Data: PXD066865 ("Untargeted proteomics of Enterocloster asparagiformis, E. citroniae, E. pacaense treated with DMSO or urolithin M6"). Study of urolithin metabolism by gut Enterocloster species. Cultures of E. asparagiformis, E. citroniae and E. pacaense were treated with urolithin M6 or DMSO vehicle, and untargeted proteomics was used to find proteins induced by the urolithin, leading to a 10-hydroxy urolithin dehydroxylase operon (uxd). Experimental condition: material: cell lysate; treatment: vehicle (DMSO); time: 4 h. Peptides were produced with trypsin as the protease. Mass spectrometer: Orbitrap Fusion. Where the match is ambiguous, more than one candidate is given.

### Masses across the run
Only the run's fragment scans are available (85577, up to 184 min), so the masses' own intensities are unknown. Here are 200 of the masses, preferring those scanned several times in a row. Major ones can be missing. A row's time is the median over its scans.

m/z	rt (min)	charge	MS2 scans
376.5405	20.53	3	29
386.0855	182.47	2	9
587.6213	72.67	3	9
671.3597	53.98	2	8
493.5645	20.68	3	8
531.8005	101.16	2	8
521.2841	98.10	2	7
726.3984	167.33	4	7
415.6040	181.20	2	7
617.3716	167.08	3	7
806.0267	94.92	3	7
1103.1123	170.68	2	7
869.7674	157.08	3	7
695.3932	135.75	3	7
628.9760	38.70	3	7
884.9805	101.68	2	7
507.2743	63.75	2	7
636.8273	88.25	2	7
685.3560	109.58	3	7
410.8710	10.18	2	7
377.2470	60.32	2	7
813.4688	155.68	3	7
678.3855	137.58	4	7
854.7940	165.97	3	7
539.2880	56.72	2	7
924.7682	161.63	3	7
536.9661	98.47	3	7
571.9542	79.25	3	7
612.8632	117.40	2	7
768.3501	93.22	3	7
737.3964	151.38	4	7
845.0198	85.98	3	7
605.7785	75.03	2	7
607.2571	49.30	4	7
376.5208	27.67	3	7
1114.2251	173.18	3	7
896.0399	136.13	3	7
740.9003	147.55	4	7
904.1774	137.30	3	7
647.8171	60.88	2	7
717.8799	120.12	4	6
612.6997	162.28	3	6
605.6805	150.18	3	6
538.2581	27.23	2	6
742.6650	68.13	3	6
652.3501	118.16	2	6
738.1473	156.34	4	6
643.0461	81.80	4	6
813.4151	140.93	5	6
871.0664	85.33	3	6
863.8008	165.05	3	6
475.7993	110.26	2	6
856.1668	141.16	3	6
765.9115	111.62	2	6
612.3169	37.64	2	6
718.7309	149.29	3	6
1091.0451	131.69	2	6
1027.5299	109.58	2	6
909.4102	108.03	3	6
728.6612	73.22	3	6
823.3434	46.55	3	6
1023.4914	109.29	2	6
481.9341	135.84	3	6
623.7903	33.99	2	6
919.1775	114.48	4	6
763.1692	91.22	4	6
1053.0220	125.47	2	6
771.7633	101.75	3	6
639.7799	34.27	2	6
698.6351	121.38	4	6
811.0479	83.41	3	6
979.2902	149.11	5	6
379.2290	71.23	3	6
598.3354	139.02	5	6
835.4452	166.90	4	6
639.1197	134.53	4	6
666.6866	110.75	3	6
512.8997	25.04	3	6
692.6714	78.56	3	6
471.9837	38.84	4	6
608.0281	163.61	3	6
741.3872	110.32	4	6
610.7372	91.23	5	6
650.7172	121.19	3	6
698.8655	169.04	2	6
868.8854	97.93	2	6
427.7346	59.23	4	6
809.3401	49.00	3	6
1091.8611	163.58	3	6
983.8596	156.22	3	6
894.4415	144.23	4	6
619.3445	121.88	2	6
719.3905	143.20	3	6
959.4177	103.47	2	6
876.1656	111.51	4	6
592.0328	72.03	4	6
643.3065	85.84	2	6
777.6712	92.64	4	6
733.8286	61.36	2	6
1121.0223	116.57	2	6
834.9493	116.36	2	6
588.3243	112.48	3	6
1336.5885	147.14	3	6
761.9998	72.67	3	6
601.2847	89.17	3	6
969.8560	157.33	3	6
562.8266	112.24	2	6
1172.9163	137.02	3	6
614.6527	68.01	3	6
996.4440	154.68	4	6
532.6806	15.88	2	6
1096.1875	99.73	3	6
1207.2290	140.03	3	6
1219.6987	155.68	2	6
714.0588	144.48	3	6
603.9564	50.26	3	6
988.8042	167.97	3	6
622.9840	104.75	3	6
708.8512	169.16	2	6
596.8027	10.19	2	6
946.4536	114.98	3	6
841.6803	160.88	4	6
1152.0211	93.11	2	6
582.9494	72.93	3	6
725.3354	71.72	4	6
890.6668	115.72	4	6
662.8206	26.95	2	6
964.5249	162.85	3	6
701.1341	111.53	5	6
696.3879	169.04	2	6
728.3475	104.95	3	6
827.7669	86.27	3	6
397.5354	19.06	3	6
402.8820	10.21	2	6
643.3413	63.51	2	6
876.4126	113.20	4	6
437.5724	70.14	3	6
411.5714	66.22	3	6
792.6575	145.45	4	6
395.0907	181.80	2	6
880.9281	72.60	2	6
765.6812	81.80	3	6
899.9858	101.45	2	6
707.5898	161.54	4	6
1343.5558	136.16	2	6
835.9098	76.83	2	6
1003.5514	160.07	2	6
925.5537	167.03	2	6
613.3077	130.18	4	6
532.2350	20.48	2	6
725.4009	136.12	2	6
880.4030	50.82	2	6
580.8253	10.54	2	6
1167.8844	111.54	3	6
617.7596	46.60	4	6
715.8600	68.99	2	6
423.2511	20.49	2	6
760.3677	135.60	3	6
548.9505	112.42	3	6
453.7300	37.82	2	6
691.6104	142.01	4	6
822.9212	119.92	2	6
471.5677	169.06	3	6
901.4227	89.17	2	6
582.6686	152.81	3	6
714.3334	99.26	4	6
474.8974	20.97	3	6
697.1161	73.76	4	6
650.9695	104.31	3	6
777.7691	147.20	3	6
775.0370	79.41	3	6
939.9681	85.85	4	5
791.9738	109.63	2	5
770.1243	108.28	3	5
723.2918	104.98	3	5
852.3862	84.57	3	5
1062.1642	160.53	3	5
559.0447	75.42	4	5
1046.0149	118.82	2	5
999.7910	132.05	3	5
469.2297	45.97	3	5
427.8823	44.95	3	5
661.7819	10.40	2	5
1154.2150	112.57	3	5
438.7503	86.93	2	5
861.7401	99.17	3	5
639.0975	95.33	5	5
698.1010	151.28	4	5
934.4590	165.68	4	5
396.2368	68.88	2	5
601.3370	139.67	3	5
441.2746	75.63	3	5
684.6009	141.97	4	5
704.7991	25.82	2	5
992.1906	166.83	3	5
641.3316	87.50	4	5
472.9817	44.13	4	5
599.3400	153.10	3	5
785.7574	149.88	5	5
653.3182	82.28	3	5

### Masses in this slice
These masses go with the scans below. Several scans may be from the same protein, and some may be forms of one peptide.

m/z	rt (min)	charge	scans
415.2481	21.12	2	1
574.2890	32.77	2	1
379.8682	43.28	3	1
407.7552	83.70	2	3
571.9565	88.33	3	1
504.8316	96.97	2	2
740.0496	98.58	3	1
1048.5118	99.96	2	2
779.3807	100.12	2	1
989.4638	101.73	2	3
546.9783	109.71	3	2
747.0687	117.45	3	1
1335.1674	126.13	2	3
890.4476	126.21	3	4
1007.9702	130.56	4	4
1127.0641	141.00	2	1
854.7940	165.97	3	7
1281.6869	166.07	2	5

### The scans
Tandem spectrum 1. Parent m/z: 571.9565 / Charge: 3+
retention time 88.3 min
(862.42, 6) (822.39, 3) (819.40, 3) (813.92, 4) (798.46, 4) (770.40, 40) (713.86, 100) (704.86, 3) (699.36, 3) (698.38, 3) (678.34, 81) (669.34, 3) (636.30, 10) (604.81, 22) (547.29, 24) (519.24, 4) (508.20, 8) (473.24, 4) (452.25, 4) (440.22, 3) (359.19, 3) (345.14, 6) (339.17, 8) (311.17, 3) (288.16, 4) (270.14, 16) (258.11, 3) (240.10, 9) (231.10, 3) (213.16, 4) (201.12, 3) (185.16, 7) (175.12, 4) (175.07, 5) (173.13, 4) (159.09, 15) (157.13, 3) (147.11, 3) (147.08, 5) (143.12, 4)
Hits:
- SSLAFDTIYAEGQRR [99%]
Fragment assignments: 175.12 (y1) | 440.22 (y7^2) | 547.29 (y9^2) | 604.81 (y10^2) | 678.34 (y11^2) | 713.86 (y12^2) | 770.40 (y13^2) | 813.92 (y14^2) | 175.07 (b2) | 288.16 (b3) | 359.19 (b4) | 699.36 (y6-NH3) | 862.42 (y7-NH3) | 669.34 (y11-H2O^2) | 704.86 (y12-H2O^2) | 270.14 (b3-H2O) | 147.08 (a2) | 173.13 (SL-CO internal) | 201.12 (SL internal) | 240.10 (AEG-H2O internal) | 258.11 (AEG internal)

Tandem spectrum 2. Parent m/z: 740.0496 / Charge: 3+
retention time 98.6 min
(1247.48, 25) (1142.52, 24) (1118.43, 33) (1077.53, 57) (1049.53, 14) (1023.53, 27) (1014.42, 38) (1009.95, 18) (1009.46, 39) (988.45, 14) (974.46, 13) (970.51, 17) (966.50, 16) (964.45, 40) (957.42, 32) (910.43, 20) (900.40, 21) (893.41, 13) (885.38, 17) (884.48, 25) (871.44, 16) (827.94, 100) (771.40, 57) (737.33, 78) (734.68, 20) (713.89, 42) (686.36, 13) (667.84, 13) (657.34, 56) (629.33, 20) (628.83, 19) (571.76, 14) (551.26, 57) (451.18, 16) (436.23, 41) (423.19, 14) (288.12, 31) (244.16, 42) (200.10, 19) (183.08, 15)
Hits:
- TADYIIDIGPEGGDKGGTVIAR [90%]
Fragment assignments: 628.83 (y13^2) | 657.34 (y14^2) | 713.89 (y15^2) | 771.40 (y16^2) | 827.94 (y17^2) | 884.48 (y18^2) | 1023.53 (y20^2) | 288.12 (b3) | 451.18 (b4) | 423.19 (a4) | 629.33 (y13^2 M+1)

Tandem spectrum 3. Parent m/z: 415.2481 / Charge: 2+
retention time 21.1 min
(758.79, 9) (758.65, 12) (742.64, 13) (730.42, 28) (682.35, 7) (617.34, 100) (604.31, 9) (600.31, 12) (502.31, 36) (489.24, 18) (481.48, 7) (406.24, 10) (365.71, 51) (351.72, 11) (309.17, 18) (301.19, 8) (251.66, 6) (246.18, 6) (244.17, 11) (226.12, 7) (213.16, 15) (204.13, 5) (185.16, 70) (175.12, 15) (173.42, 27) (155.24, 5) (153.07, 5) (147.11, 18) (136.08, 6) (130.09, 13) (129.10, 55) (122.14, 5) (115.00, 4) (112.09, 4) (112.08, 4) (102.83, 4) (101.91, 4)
Hits:
- VLDQARK [55%]
- none of these [45%]
Fragment assignments: 147.11 (y1) | 502.31 (y4) | 251.66 (y4^2) | 617.34 (y5) | 309.17 (y5^2) | 730.42 (y6) | 365.71 (y6^2) | 213.16 (b2) | 129.10 (y1-H2O) | 130.09 (y1-NH3) | 600.31 (y5-NH3) | 185.16 (a2) | 406.24 (prec-H2O^2) | 112.09 (Imm-R-NH3)

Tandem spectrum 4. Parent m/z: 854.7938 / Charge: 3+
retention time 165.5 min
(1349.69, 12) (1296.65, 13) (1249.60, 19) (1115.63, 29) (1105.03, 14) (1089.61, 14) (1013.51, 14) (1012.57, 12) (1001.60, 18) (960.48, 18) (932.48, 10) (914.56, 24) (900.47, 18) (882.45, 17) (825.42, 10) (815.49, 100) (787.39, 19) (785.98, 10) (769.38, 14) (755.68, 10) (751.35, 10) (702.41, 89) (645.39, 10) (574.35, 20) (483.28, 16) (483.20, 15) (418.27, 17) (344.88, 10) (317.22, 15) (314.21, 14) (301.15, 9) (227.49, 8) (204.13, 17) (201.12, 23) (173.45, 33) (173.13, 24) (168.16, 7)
Hits:
- SIIGEGTEIYGEVVNSVIGAGVTIGK [99%]
Fragment assignments: 204.13 (y2) | 317.22 (y3) | 418.27 (y4) | 574.35 (y6) | 645.39 (y7) | 702.41 (y8) | 815.49 (y9) | 914.56 (y10) | 1001.60 (y11) | 1115.63 (y12) | 201.12 (b2) | 314.21 (b3) | 787.39 (b8) | 900.47 (b9) | 1249.60 (b12) | 769.38 (b8-H2O) | 882.45 (b9-H2O) | 173.13 (a2) | 301.15 (VNS internal)

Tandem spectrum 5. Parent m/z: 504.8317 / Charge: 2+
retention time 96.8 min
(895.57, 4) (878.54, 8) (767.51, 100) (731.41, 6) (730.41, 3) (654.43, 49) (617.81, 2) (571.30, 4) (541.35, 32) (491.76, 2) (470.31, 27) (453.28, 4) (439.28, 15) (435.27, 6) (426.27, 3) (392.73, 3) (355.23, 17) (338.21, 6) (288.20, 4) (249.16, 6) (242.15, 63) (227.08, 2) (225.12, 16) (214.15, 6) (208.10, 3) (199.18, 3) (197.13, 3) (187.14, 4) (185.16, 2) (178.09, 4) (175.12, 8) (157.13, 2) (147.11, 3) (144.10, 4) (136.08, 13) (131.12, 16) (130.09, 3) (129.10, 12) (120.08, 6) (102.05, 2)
Hits:
- IQLLAPVVR [99%]
Fragment assignments: 175.12 (y1) | 470.31 (y4) | 541.35 (y5) | 654.43 (y6) | 767.51 (y7) | 895.57 (y8) | 242.15 (b2) | 355.23 (b3) | 453.28 (y4-NH3) | 878.54 (y8-NH3) | 225.12 (b2-NH3) | 338.21 (b3-NH3) | 214.15 (a2) | 197.13 (PV internal) | 426.27 (QLLA internal)

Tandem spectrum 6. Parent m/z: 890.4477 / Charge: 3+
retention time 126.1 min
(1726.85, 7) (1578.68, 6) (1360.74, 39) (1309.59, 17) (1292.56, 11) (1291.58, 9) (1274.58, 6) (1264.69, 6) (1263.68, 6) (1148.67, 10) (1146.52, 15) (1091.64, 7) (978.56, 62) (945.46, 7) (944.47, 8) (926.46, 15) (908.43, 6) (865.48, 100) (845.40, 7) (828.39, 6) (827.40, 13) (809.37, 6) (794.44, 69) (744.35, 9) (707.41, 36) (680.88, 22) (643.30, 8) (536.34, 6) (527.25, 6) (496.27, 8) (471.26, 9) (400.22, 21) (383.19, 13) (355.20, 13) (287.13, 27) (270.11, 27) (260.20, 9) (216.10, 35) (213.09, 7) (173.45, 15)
Hits:
- NTAIAGDTTVSDYPDGLLASGNYIIK [99%]
Fragment assignments: 260.20 (y2) | 536.34 (y4) | 707.41 (y6) | 794.44 (y7) | 865.48 (y8) | 978.56 (y9) | 1091.64 (y10) | 1148.67 (y11) | 1360.74 (y13) | 680.88 (y13^2) | 216.10 (b2) | 287.13 (b3) | 400.22 (b4) | 471.26 (b5) | 643.30 (b7) | 744.35 (b8) | 845.40 (b9) | 944.47 (b10) | 1146.52 (b12) | 1309.59 (b13) | 1578.68 (b16) | 270.11 (b3-NH3) | 383.19 (b4-NH3) | 926.46 (b10-H2O) | 1291.58 (b13-H2O) | 1292.56 (b13-NH3) | 213.09 (PD internal) | 496.27 (PDGLL internal)

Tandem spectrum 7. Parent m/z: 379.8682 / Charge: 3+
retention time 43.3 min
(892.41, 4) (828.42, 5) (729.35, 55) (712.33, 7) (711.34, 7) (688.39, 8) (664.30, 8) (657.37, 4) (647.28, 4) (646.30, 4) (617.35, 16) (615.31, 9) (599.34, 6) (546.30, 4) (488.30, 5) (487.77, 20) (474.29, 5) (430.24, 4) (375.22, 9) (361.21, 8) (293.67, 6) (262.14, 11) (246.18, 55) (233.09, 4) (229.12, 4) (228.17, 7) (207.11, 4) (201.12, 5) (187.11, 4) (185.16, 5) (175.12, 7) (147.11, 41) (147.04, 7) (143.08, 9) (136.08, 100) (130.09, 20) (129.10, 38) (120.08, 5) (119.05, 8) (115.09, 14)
Hits:
- YNRETLDVK [99%]
Fragment assignments: 147.11 (y1) | 246.18 (y2) | 361.21 (y3) | 474.29 (y4) | 487.77 (y8^2) | 664.30 (b5) | 892.41 (b7) | 129.10 (y1-H2O) | 130.09 (y1-NH3) | 228.17 (y2-H2O) | 646.30 (b5-H2O) | 647.28 (b5-NH3) | 201.12 (LD-CO internal) | 229.12 (LD internal) | 136.08 (Imm-Y)

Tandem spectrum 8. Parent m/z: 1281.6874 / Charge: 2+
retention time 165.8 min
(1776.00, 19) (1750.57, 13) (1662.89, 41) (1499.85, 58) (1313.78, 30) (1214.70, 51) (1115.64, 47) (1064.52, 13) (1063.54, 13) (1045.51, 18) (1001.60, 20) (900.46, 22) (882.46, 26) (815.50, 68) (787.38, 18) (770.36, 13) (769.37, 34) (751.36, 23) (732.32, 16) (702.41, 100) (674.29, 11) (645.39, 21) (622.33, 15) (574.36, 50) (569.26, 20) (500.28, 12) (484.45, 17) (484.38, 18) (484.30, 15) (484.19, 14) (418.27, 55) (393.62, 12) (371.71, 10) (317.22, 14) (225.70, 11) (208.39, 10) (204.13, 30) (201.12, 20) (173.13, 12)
Same neutral mass as scan 4, in a different charge state and at about the same time. Recurring here: scan 4's y3, y4, y6, y7, y8, y9, y11 and y12.
Hits:
- SIIGEGTEIYGEVVNSVIGAGVTIGK [99%]
Fragment assignments: 204.13 (y2) | 317.22 (y3) | 418.27 (y4) | 574.36 (y6) | 645.39 (y7) | 702.41 (y8) | 815.50 (y9) | 1001.60 (y11) | 1115.64 (y12) | 1214.70 (y13) | 1313.78 (y14) | 1499.85 (y16) | 1662.89 (y17) | 1776.00 (y18) | 201.12 (b2) | 500.28 (b5) | 787.38 (b8) | 900.46 (b9) | 1063.54 (b10) | 769.37 (b8-H2O) | 882.46 (b9-H2O) | 1045.51 (b10-H2O) | 173.13 (a2)

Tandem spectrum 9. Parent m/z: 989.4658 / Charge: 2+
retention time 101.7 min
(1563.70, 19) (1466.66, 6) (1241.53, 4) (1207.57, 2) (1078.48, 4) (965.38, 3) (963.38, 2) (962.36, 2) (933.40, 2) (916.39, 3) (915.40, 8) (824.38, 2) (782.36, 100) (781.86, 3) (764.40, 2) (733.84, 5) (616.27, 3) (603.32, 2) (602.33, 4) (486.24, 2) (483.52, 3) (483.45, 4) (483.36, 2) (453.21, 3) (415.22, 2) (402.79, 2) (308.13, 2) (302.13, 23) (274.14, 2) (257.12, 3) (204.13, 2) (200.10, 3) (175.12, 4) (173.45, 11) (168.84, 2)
Hits:
- SDVIPPQYISC[+58.0055]DANIER [90%]
Fragment assignments: 175.12 (y1) | 602.33 (y5) | 1078.48 (y9) | 1241.53 (y10) | 1466.66 (y12) | 733.84 (y12^2) | 1563.70 (y13) | 782.36 (y13^2) | 302.13 (b3) | 415.22 (b4) | 274.14 (a3) | 486.24 (PPQY internal)

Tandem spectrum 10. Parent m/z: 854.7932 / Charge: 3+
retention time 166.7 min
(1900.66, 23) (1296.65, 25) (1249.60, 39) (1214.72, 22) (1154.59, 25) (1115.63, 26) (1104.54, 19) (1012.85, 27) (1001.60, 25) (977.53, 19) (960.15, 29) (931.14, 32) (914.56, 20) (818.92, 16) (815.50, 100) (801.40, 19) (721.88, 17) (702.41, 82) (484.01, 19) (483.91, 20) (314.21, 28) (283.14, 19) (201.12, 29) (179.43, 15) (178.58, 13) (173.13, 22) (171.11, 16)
The same precursor as scan 4. The peaks in common include that scan's b2, b3, b12, y8, y9, y10, y11 and y12.
Hits:
- SIIGEGTEIYGEVVNSVIGAGVTIGK [90%]
Fragment assignments: 702.41 (y8) | 815.50 (y9) | 914.56 (y10) | 1001.60 (y11) | 1115.63 (y12) | 1214.72 (y13) | 201.12 (b2) | 314.21 (b3) | 1249.60 (b12) | 173.13 (a2) | 171.11 (IG internal)

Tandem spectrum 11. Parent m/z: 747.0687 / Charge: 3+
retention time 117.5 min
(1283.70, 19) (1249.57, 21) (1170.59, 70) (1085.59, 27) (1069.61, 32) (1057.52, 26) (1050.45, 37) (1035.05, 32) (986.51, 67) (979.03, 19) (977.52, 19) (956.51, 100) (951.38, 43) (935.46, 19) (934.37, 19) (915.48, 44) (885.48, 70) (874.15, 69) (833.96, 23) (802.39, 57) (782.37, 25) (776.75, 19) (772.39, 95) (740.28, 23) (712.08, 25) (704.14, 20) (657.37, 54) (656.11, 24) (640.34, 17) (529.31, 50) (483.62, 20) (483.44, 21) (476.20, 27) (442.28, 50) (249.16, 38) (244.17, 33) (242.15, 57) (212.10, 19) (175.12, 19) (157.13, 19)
Hits:
- GIDGTEQLDKIIAIDQSPIGR [99%]
Fragment assignments: 175.12 (y1) | 442.28 (y4) | 529.31 (y5) | 657.37 (y6) | 772.39 (y7) | 885.48 (y8) | 956.51 (y9) | 1069.61 (y10) | 833.96 (y15^2) | 977.52 (y18^2) | 1035.05 (y19^2) | 1057.52 (b10) | 1170.59 (b11) | 1283.70 (b12) | 640.34 (y6-NH3) | 242.15 (QL internal)

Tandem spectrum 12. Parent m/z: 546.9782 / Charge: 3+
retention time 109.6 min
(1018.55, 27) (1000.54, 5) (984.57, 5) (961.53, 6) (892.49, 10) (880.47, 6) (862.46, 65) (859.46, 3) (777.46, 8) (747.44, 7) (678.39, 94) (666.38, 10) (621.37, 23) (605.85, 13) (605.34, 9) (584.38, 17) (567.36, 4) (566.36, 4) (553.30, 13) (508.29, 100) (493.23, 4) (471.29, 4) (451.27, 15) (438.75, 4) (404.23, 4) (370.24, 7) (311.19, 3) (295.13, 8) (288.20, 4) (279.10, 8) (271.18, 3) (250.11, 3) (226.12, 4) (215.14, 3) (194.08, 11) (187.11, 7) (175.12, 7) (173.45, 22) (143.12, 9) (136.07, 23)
Hits:
- KIQTLYDVGLGYIR [99%]
Fragment assignments: 175.12 (y1) | 288.20 (y2) | 451.27 (y3) | 508.29 (y4) | 621.37 (y5) | 311.19 (y5^2) | 678.39 (y6) | 777.46 (y7) | 892.49 (y8) | 370.24 (b3) | 471.29 (b4) | 584.38 (b5) | 747.44 (b6) | 862.46 (b7) | 961.53 (b8) | 1018.55 (b9) | 271.18 (y2-NH3) | 566.36 (b5-H2O) | 1000.54 (b9-H2O) | 215.14 (TL internal) | 279.10 (YD internal) | 493.23 (TLYD internal) | 136.07 (Imm-Y)

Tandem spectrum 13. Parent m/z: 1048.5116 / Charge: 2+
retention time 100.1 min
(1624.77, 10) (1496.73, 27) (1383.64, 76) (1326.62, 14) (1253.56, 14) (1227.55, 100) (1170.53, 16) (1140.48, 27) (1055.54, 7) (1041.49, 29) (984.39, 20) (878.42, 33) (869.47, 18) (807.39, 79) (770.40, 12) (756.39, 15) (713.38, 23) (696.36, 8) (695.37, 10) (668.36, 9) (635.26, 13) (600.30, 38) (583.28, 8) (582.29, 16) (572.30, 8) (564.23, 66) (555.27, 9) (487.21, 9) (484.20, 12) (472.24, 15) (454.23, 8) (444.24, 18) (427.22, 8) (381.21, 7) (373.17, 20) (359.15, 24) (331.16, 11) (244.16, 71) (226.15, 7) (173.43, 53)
Hits:
- IGSDVQLGVGEYAPSTYDPK [99%]
Fragment assignments: 244.16 (y2) | 807.39 (y7) | 878.42 (y8) | 1041.49 (y9) | 1170.53 (y10) | 1227.55 (y11) | 1326.62 (y12) | 1383.64 (y13) | 1496.73 (y14) | 1624.77 (y15) | 373.17 (b4) | 472.24 (b5) | 600.30 (b6) | 713.38 (b7) | 770.40 (b8) | 869.47 (b9) | 1055.54 (b11) | 226.15 (y2-H2O) | 454.23 (b5-H2O) | 582.29 (b6-H2O) | 583.28 (b6-NH3) | 695.37 (b7-H2O) | 696.36 (b7-NH3) | 444.24 (a5) | 572.30 (a6) | 359.15 (GSDV internal) | 564.23 (PSTYD internal)

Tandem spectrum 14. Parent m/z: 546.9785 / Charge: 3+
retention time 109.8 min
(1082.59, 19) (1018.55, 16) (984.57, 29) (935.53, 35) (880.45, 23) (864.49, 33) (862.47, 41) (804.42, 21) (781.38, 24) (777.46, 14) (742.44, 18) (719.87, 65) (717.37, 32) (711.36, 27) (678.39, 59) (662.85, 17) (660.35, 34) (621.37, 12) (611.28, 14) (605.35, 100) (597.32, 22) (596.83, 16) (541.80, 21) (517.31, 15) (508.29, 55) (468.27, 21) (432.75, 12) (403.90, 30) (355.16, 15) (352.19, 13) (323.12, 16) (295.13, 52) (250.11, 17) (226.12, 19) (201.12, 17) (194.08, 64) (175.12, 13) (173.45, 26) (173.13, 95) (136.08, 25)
The same precursor as scan 12 and at about the same time. Recurring here: that scan's b7, b9, y1, y4, y5, y6 and y7.
Hits:
- KIQTLYDVGLGYIR [90%]
Fragment assignments: 175.12 (y1) | 508.29 (y4) | 621.37 (y5) | 678.39 (y6) | 777.46 (y7) | 862.47 (b7) | 1018.55 (b9) | 136.08 (Imm-Y)
Another precursor seems to contribute: SLNNQFASFIDKVR [z=3] - 201.12 (b2) | 517.31 (y4) | 864.49 (y7) | 935.53 (y8) | 1082.59 (y9)

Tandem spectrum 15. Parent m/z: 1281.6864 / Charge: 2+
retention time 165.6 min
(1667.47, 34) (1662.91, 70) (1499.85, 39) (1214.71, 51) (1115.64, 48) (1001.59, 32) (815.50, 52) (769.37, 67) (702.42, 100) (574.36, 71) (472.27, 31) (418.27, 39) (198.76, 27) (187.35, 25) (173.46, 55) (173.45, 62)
The same neutral mass as scan 10, in a different charge state. Recurring here: that scan's y8, y9, y11, y12 and y13.
Hits:
- SIIGEGTEIYGEVVNSVIGAGVTIGK [90%]
Fragment assignments: 418.27 (y4) | 574.36 (y6) | 702.42 (y8) | 815.50 (y9) | 1001.59 (y11) | 1115.64 (y12) | 1214.71 (y13) | 1499.85 (y16) | 1662.91 (y17) | 769.37 (b8-H2O)

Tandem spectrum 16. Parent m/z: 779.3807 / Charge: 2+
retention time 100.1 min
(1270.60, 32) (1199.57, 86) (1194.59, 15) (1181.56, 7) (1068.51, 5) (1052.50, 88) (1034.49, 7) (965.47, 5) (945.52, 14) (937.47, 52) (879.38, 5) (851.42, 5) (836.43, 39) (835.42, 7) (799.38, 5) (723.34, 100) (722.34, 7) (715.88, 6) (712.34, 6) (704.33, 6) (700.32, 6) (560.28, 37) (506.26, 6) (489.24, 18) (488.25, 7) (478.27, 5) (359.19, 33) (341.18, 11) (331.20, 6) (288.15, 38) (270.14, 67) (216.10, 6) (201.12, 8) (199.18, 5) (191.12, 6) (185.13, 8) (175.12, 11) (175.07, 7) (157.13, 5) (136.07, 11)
Against scan 1, the neutral mass is about 156.10 Da lighter. The peaks in common include that scan's b2, b3, b4 and y1.
Hits:
- SSLAFDTIYAEGQR [99%]
Fragment assignments: 175.12 (y1) | 489.24 (y4) | 560.28 (y5) | 723.34 (y6) | 836.43 (y7) | 937.47 (y8) | 1052.50 (y9) | 1199.57 (y10) | 1270.60 (y11) | 175.07 (b2) | 288.15 (b3) | 359.19 (b4) | 506.26 (b5) | 722.34 (b7) | 835.42 (b8) | 1034.49 (y9-H2O) | 1181.56 (y10-H2O) | 270.14 (b3-H2O) | 341.18 (b4-H2O) | 488.25 (b5-H2O) | 704.33 (b7-H2O) | 331.20 (a4) | 478.27 (a5) | 157.13 (LA-CO internal) | 185.13 (LA internal) | 201.12 (SL internal) | 136.07 (Imm-Y)

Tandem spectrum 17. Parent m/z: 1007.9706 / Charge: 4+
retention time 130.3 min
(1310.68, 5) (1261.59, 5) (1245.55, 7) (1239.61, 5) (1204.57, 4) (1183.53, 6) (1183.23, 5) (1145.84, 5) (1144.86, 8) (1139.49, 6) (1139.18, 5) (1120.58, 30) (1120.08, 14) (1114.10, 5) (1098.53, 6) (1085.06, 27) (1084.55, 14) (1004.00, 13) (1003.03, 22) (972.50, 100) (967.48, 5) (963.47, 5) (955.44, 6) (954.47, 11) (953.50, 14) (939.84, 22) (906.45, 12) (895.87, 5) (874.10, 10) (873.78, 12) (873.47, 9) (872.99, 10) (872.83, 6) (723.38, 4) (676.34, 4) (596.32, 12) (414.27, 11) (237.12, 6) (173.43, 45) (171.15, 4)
Hits: none found

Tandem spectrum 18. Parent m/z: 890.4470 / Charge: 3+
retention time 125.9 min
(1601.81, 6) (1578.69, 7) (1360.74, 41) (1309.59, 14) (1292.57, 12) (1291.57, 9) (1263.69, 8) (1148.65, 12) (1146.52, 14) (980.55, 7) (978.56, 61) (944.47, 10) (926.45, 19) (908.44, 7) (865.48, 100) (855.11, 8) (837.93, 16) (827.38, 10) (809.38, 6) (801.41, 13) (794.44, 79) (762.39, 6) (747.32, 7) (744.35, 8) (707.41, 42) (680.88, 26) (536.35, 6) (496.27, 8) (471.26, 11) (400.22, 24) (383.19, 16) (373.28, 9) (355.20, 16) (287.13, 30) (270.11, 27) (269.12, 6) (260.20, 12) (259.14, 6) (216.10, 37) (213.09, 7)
The same precursor as scan 6 and at about the same time. Shared peaks include scan 6's y2, y4, y6, y7, y8, y9, y13 and y13^2.
Hits:
- NTAIAGDTTVSDYPDGLLASGNYIIK [99%]
Fragment assignments: 260.20 (y2) | 373.28 (y3) | 536.35 (y4) | 707.41 (y6) | 794.44 (y7) | 865.48 (y8) | 978.56 (y9) | 1263.69 (y12) | 1360.74 (y13) | 680.88 (y13^2) | 216.10 (b2) | 287.13 (b3) | 400.22 (b4) | 471.26 (b5) | 744.35 (b8) | 944.47 (b10) | 1146.52 (b12) | 1309.59 (b13) | 1578.69 (b16) | 269.12 (b3-H2O) | 270.11 (b3-NH3) | 383.19 (b4-NH3) | 827.38 (b9-H2O) | 926.45 (b10-H2O) | 1291.57 (b13-H2O) | 1292.57 (b13-NH3) | 259.14 (a3) | 213.09 (PD internal) | 496.27 (PDGLL internal)

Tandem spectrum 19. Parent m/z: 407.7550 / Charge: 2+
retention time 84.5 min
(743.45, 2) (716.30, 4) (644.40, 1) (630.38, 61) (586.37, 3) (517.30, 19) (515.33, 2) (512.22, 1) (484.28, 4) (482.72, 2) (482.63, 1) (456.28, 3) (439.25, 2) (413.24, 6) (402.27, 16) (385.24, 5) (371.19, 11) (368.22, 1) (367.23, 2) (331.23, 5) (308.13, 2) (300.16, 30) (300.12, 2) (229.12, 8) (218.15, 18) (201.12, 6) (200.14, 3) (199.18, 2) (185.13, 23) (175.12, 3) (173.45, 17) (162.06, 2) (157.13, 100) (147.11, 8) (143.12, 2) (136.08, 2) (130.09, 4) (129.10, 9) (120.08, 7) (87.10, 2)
Hits:
- AILDALAK [98%]
Fragment assignments: 147.11 (y1) | 218.15 (y2) | 331.23 (y3) | 402.27 (y4) | 517.30 (y5) | 630.38 (y6) | 185.13 (b2) | 413.24 (b4) | 484.28 (b5) | 129.10 (y1-H2O) | 130.09 (y1-NH3) | 200.14 (y2-H2O) | 201.12 (y2-NH3) | 385.24 (y4-NH3) | 157.13 (a2) | 456.28 (a5) | 229.12 (LD internal) | 300.16 (LDA internal) | 371.19 (DALA internal)

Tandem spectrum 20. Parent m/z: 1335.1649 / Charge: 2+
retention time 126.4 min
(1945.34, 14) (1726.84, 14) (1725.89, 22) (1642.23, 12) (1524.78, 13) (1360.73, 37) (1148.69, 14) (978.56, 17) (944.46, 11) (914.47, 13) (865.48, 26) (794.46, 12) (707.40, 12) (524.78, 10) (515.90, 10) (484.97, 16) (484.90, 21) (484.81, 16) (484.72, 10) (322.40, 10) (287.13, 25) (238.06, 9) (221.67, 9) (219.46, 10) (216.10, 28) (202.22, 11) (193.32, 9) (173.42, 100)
The same neutral mass as scan 18, at another charge. The peaks in common include scan 18's b2, b3, b10, y6, y7, y8, y9 and y13.
Hits:
- NTAIAGDTTVSDYPDGLLASGNYIIK [90%]
Fragment assignments: 707.40 (y6) | 794.46 (y7) | 865.48 (y8) | 978.56 (y9) | 1360.73 (y13) | 1725.89 (y16) | 216.10 (b2) | 287.13 (b3) | 944.46 (b10)

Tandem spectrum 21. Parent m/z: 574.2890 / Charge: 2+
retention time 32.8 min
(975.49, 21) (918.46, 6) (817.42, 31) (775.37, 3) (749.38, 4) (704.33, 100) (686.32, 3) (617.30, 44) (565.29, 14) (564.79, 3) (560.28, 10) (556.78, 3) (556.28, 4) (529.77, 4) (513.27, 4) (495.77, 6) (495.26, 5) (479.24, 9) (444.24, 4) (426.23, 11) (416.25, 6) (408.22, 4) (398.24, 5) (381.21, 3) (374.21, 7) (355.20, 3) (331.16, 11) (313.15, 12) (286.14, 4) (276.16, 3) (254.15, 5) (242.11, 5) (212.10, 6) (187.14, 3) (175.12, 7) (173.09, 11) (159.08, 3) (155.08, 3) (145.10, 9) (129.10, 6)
Hits:
- ATGTLSGGEAQR [99%]
Fragment assignments: 175.12 (y1) | 374.21 (y3) | 560.28 (y5) | 617.30 (y6) | 704.33 (y7) | 817.42 (y8) | 918.46 (y9) | 975.49 (y10) | 173.09 (b2) | 331.16 (b4) | 444.24 (b5) | 686.32 (y7-H2O) | 479.24 (y10-H2O^2) | 529.77 (y11-H2O^2) | 155.08 (b2-H2O) | 212.10 (b3-H2O) | 313.15 (b4-H2O) | 426.23 (b5-H2O) | 513.27 (b6-H2O) | 145.10 (a2) | 416.25 (a5) | 565.29 (prec-H2O^2) | 159.08 (TG internal)

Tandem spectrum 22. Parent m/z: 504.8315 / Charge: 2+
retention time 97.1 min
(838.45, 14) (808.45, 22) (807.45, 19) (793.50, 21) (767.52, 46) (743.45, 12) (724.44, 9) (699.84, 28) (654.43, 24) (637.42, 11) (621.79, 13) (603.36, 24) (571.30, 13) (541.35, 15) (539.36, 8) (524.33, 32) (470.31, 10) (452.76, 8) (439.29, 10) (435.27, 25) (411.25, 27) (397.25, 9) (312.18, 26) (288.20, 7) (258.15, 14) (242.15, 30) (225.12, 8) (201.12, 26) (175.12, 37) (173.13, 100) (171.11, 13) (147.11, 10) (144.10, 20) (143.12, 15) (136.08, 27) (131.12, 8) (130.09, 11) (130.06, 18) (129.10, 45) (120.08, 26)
Same precursor as scan 5 and at about the same time. Recurring here: scan 5's b2, y1, y4, y5, y6 and y7.
Hits:
- IQLLAPVVR [99%]
Fragment assignments: 175.12 (y1) | 470.31 (y4) | 541.35 (y5) | 654.43 (y6) | 767.52 (y7) | 242.15 (b2) | 539.36 (b5) | 225.12 (b2-NH3)

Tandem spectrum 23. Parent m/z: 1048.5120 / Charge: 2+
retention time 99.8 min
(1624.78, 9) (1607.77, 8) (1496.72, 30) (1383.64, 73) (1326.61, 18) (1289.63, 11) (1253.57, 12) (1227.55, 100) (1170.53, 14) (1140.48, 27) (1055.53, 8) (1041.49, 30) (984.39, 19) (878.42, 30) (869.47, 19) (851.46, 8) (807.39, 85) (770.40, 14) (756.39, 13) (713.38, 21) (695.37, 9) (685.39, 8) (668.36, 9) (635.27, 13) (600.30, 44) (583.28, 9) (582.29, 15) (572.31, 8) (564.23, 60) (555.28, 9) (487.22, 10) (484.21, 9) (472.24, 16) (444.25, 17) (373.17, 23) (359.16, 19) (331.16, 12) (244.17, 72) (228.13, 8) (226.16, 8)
Same precursor as scan 13 and at about the same time. The peaks in common include scan 13's y8, y9, y10, y11, y12, y13, y14 and y15.
Hits:
- IGSDVQLGVGEYAPSTYDPK [99%]
Fragment assignments: 244.17 (y2) | 807.39 (y7) | 878.42 (y8) | 1041.49 (y9) | 1170.53 (y10) | 1227.55 (y11) | 1326.61 (y12) | 1383.64 (y13) | 1496.72 (y14) | 1624.78 (y15) | 373.17 (b4) | 472.24 (b5) | 600.30 (b6) | 713.38 (b7) | 770.40 (b8) | 869.47 (b9) | 1055.53 (b11) | 1289.63 (b13) | 226.16 (y2-H2O) | 1607.77 (y15-NH3) | 582.29 (b6-H2O) | 695.37 (b7-H2O) | 851.46 (b9-H2O) | 444.25 (a5) | 572.31 (a6) | 685.39 (a7) | 228.13 (VQ internal) | 359.16 (GSDV internal) | 564.23 (PSTYD internal)

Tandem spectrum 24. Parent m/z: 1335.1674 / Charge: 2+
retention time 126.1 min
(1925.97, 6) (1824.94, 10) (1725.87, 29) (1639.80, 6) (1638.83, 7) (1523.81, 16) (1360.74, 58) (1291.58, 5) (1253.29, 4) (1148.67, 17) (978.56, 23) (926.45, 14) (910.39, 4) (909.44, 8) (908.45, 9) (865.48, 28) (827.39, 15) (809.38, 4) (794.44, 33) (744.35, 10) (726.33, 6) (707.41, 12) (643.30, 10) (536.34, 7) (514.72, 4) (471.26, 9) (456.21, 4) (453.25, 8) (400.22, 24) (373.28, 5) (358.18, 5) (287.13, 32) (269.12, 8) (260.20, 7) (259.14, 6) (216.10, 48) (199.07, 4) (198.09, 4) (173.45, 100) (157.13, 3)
The same neutral mass as scan 6, in a different charge state and at about the same time. Recurring here: that scan's y2, y4, y6, y7, y8, y9, y11 and y13.
Hits:
- NTAIAGDTTVSDYPDGLLASGNYIIK [99%]
Fragment assignments: 260.20 (y2) | 373.28 (y3) | 536.34 (y4) | 707.41 (y6) | 794.44 (y7) | 865.48 (y8) | 978.56 (y9) | 1148.67 (y11) | 1360.74 (y13) | 1523.81 (y14) | 1638.83 (y15) | 1725.87 (y16) | 1824.94 (y17) | 1925.97 (y18) | 216.10 (b2) | 287.13 (b3) | 400.22 (b4) | 471.26 (b5) | 643.30 (b7) | 744.35 (b8) | 198.09 (b2-H2O) | 199.07 (b2-NH3) | 269.12 (b3-H2O) | 453.25 (b5-H2O) | 726.33 (b8-H2O) | 827.39 (b9-H2O) | 926.45 (b10-H2O) | 1291.58 (b13-H2O) | 259.14 (a3)

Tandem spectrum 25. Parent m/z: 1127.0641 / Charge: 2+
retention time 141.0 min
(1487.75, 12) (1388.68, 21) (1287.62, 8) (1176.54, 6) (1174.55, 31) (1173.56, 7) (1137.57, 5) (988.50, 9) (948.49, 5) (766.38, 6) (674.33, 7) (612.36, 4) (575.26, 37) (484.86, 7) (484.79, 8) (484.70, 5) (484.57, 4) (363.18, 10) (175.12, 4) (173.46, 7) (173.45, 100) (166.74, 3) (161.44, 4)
Hits:
- VYQFDLVTIGENSIVPDGMR [90%]
Fragment assignments: 175.12 (y1) | 363.18 (y3) | 575.26 (y5) | 674.33 (y6) | 988.50 (y9) | 1174.55 (y11) | 1287.62 (y12) | 1388.68 (y13) | 1487.75 (y14) | 766.38 (b6) | 948.49 (b8-H2O)

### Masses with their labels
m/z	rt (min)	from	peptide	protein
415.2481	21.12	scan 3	VLDQARK (uncertain)	uvrA, if the peptide is right
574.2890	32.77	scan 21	ATGTLSGGEAQR	uvrA
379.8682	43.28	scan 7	YNRETLDVK	uvrA
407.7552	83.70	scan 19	AILDALAK	uvrA
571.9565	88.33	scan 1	SSLAFDTIYAEGQRR	uvrA
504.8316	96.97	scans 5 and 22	IQLLAPVVR	uvrA
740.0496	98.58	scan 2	TADYIIDIGPEGGDKGGTVIAR	uvrA
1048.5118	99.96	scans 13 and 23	IGSDVQLGVGEYAPSTYDPK	glgC
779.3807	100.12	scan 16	SSLAFDTIYAEGQR	uvrA
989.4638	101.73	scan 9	SDVIPPQYISC[+58.0055]DANIER	glgC
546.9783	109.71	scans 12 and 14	KIQTLYDVGLGYIR	uvrA
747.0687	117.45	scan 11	GIDGTEQLDKIIAIDQSPIGR	uvrA
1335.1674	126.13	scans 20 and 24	NTAIAGDTTVSDYPDGLLASGNYIIK	glgC
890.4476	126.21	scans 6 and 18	NTAIAGDTTVSDYPDGLLASGNYIIK	glgC
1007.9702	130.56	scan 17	unassigned	-
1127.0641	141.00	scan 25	VYQFDLVTIGENSIVPDGMR	glgC
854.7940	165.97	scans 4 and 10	SIIGEGTEIYGEVVNSVIGAGVTIGK	glgC
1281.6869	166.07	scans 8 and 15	SIIGEGTEIYGEVVNSVIGAGVTIGK	glgC

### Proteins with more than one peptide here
- Scans 1, 2, 5, 7, 11, 12, 14, 16, 19, 21 and 22: 9 peptides of UvrABC system protein A (uvrA, A0AA41K710, Enterocloster citroniae). These scans cover residues 40-54, 150-158, 323-330, 486-497, 675-695, 771-779, 809-822 and 897-918 of its 949 residues. Scan 3 may belong here too.
- Scans 4, 6, 8, 9, 10, 13, 15, 18, 20, 23, 24 and 25: 5 peptides of Glucose-1-phosphate adenylyltransferase (glgC, A0A3E2VRS8, Enterocloster citroniae). These scans cover residues 277-319, 351-390 and 394-419 of its 424 residues.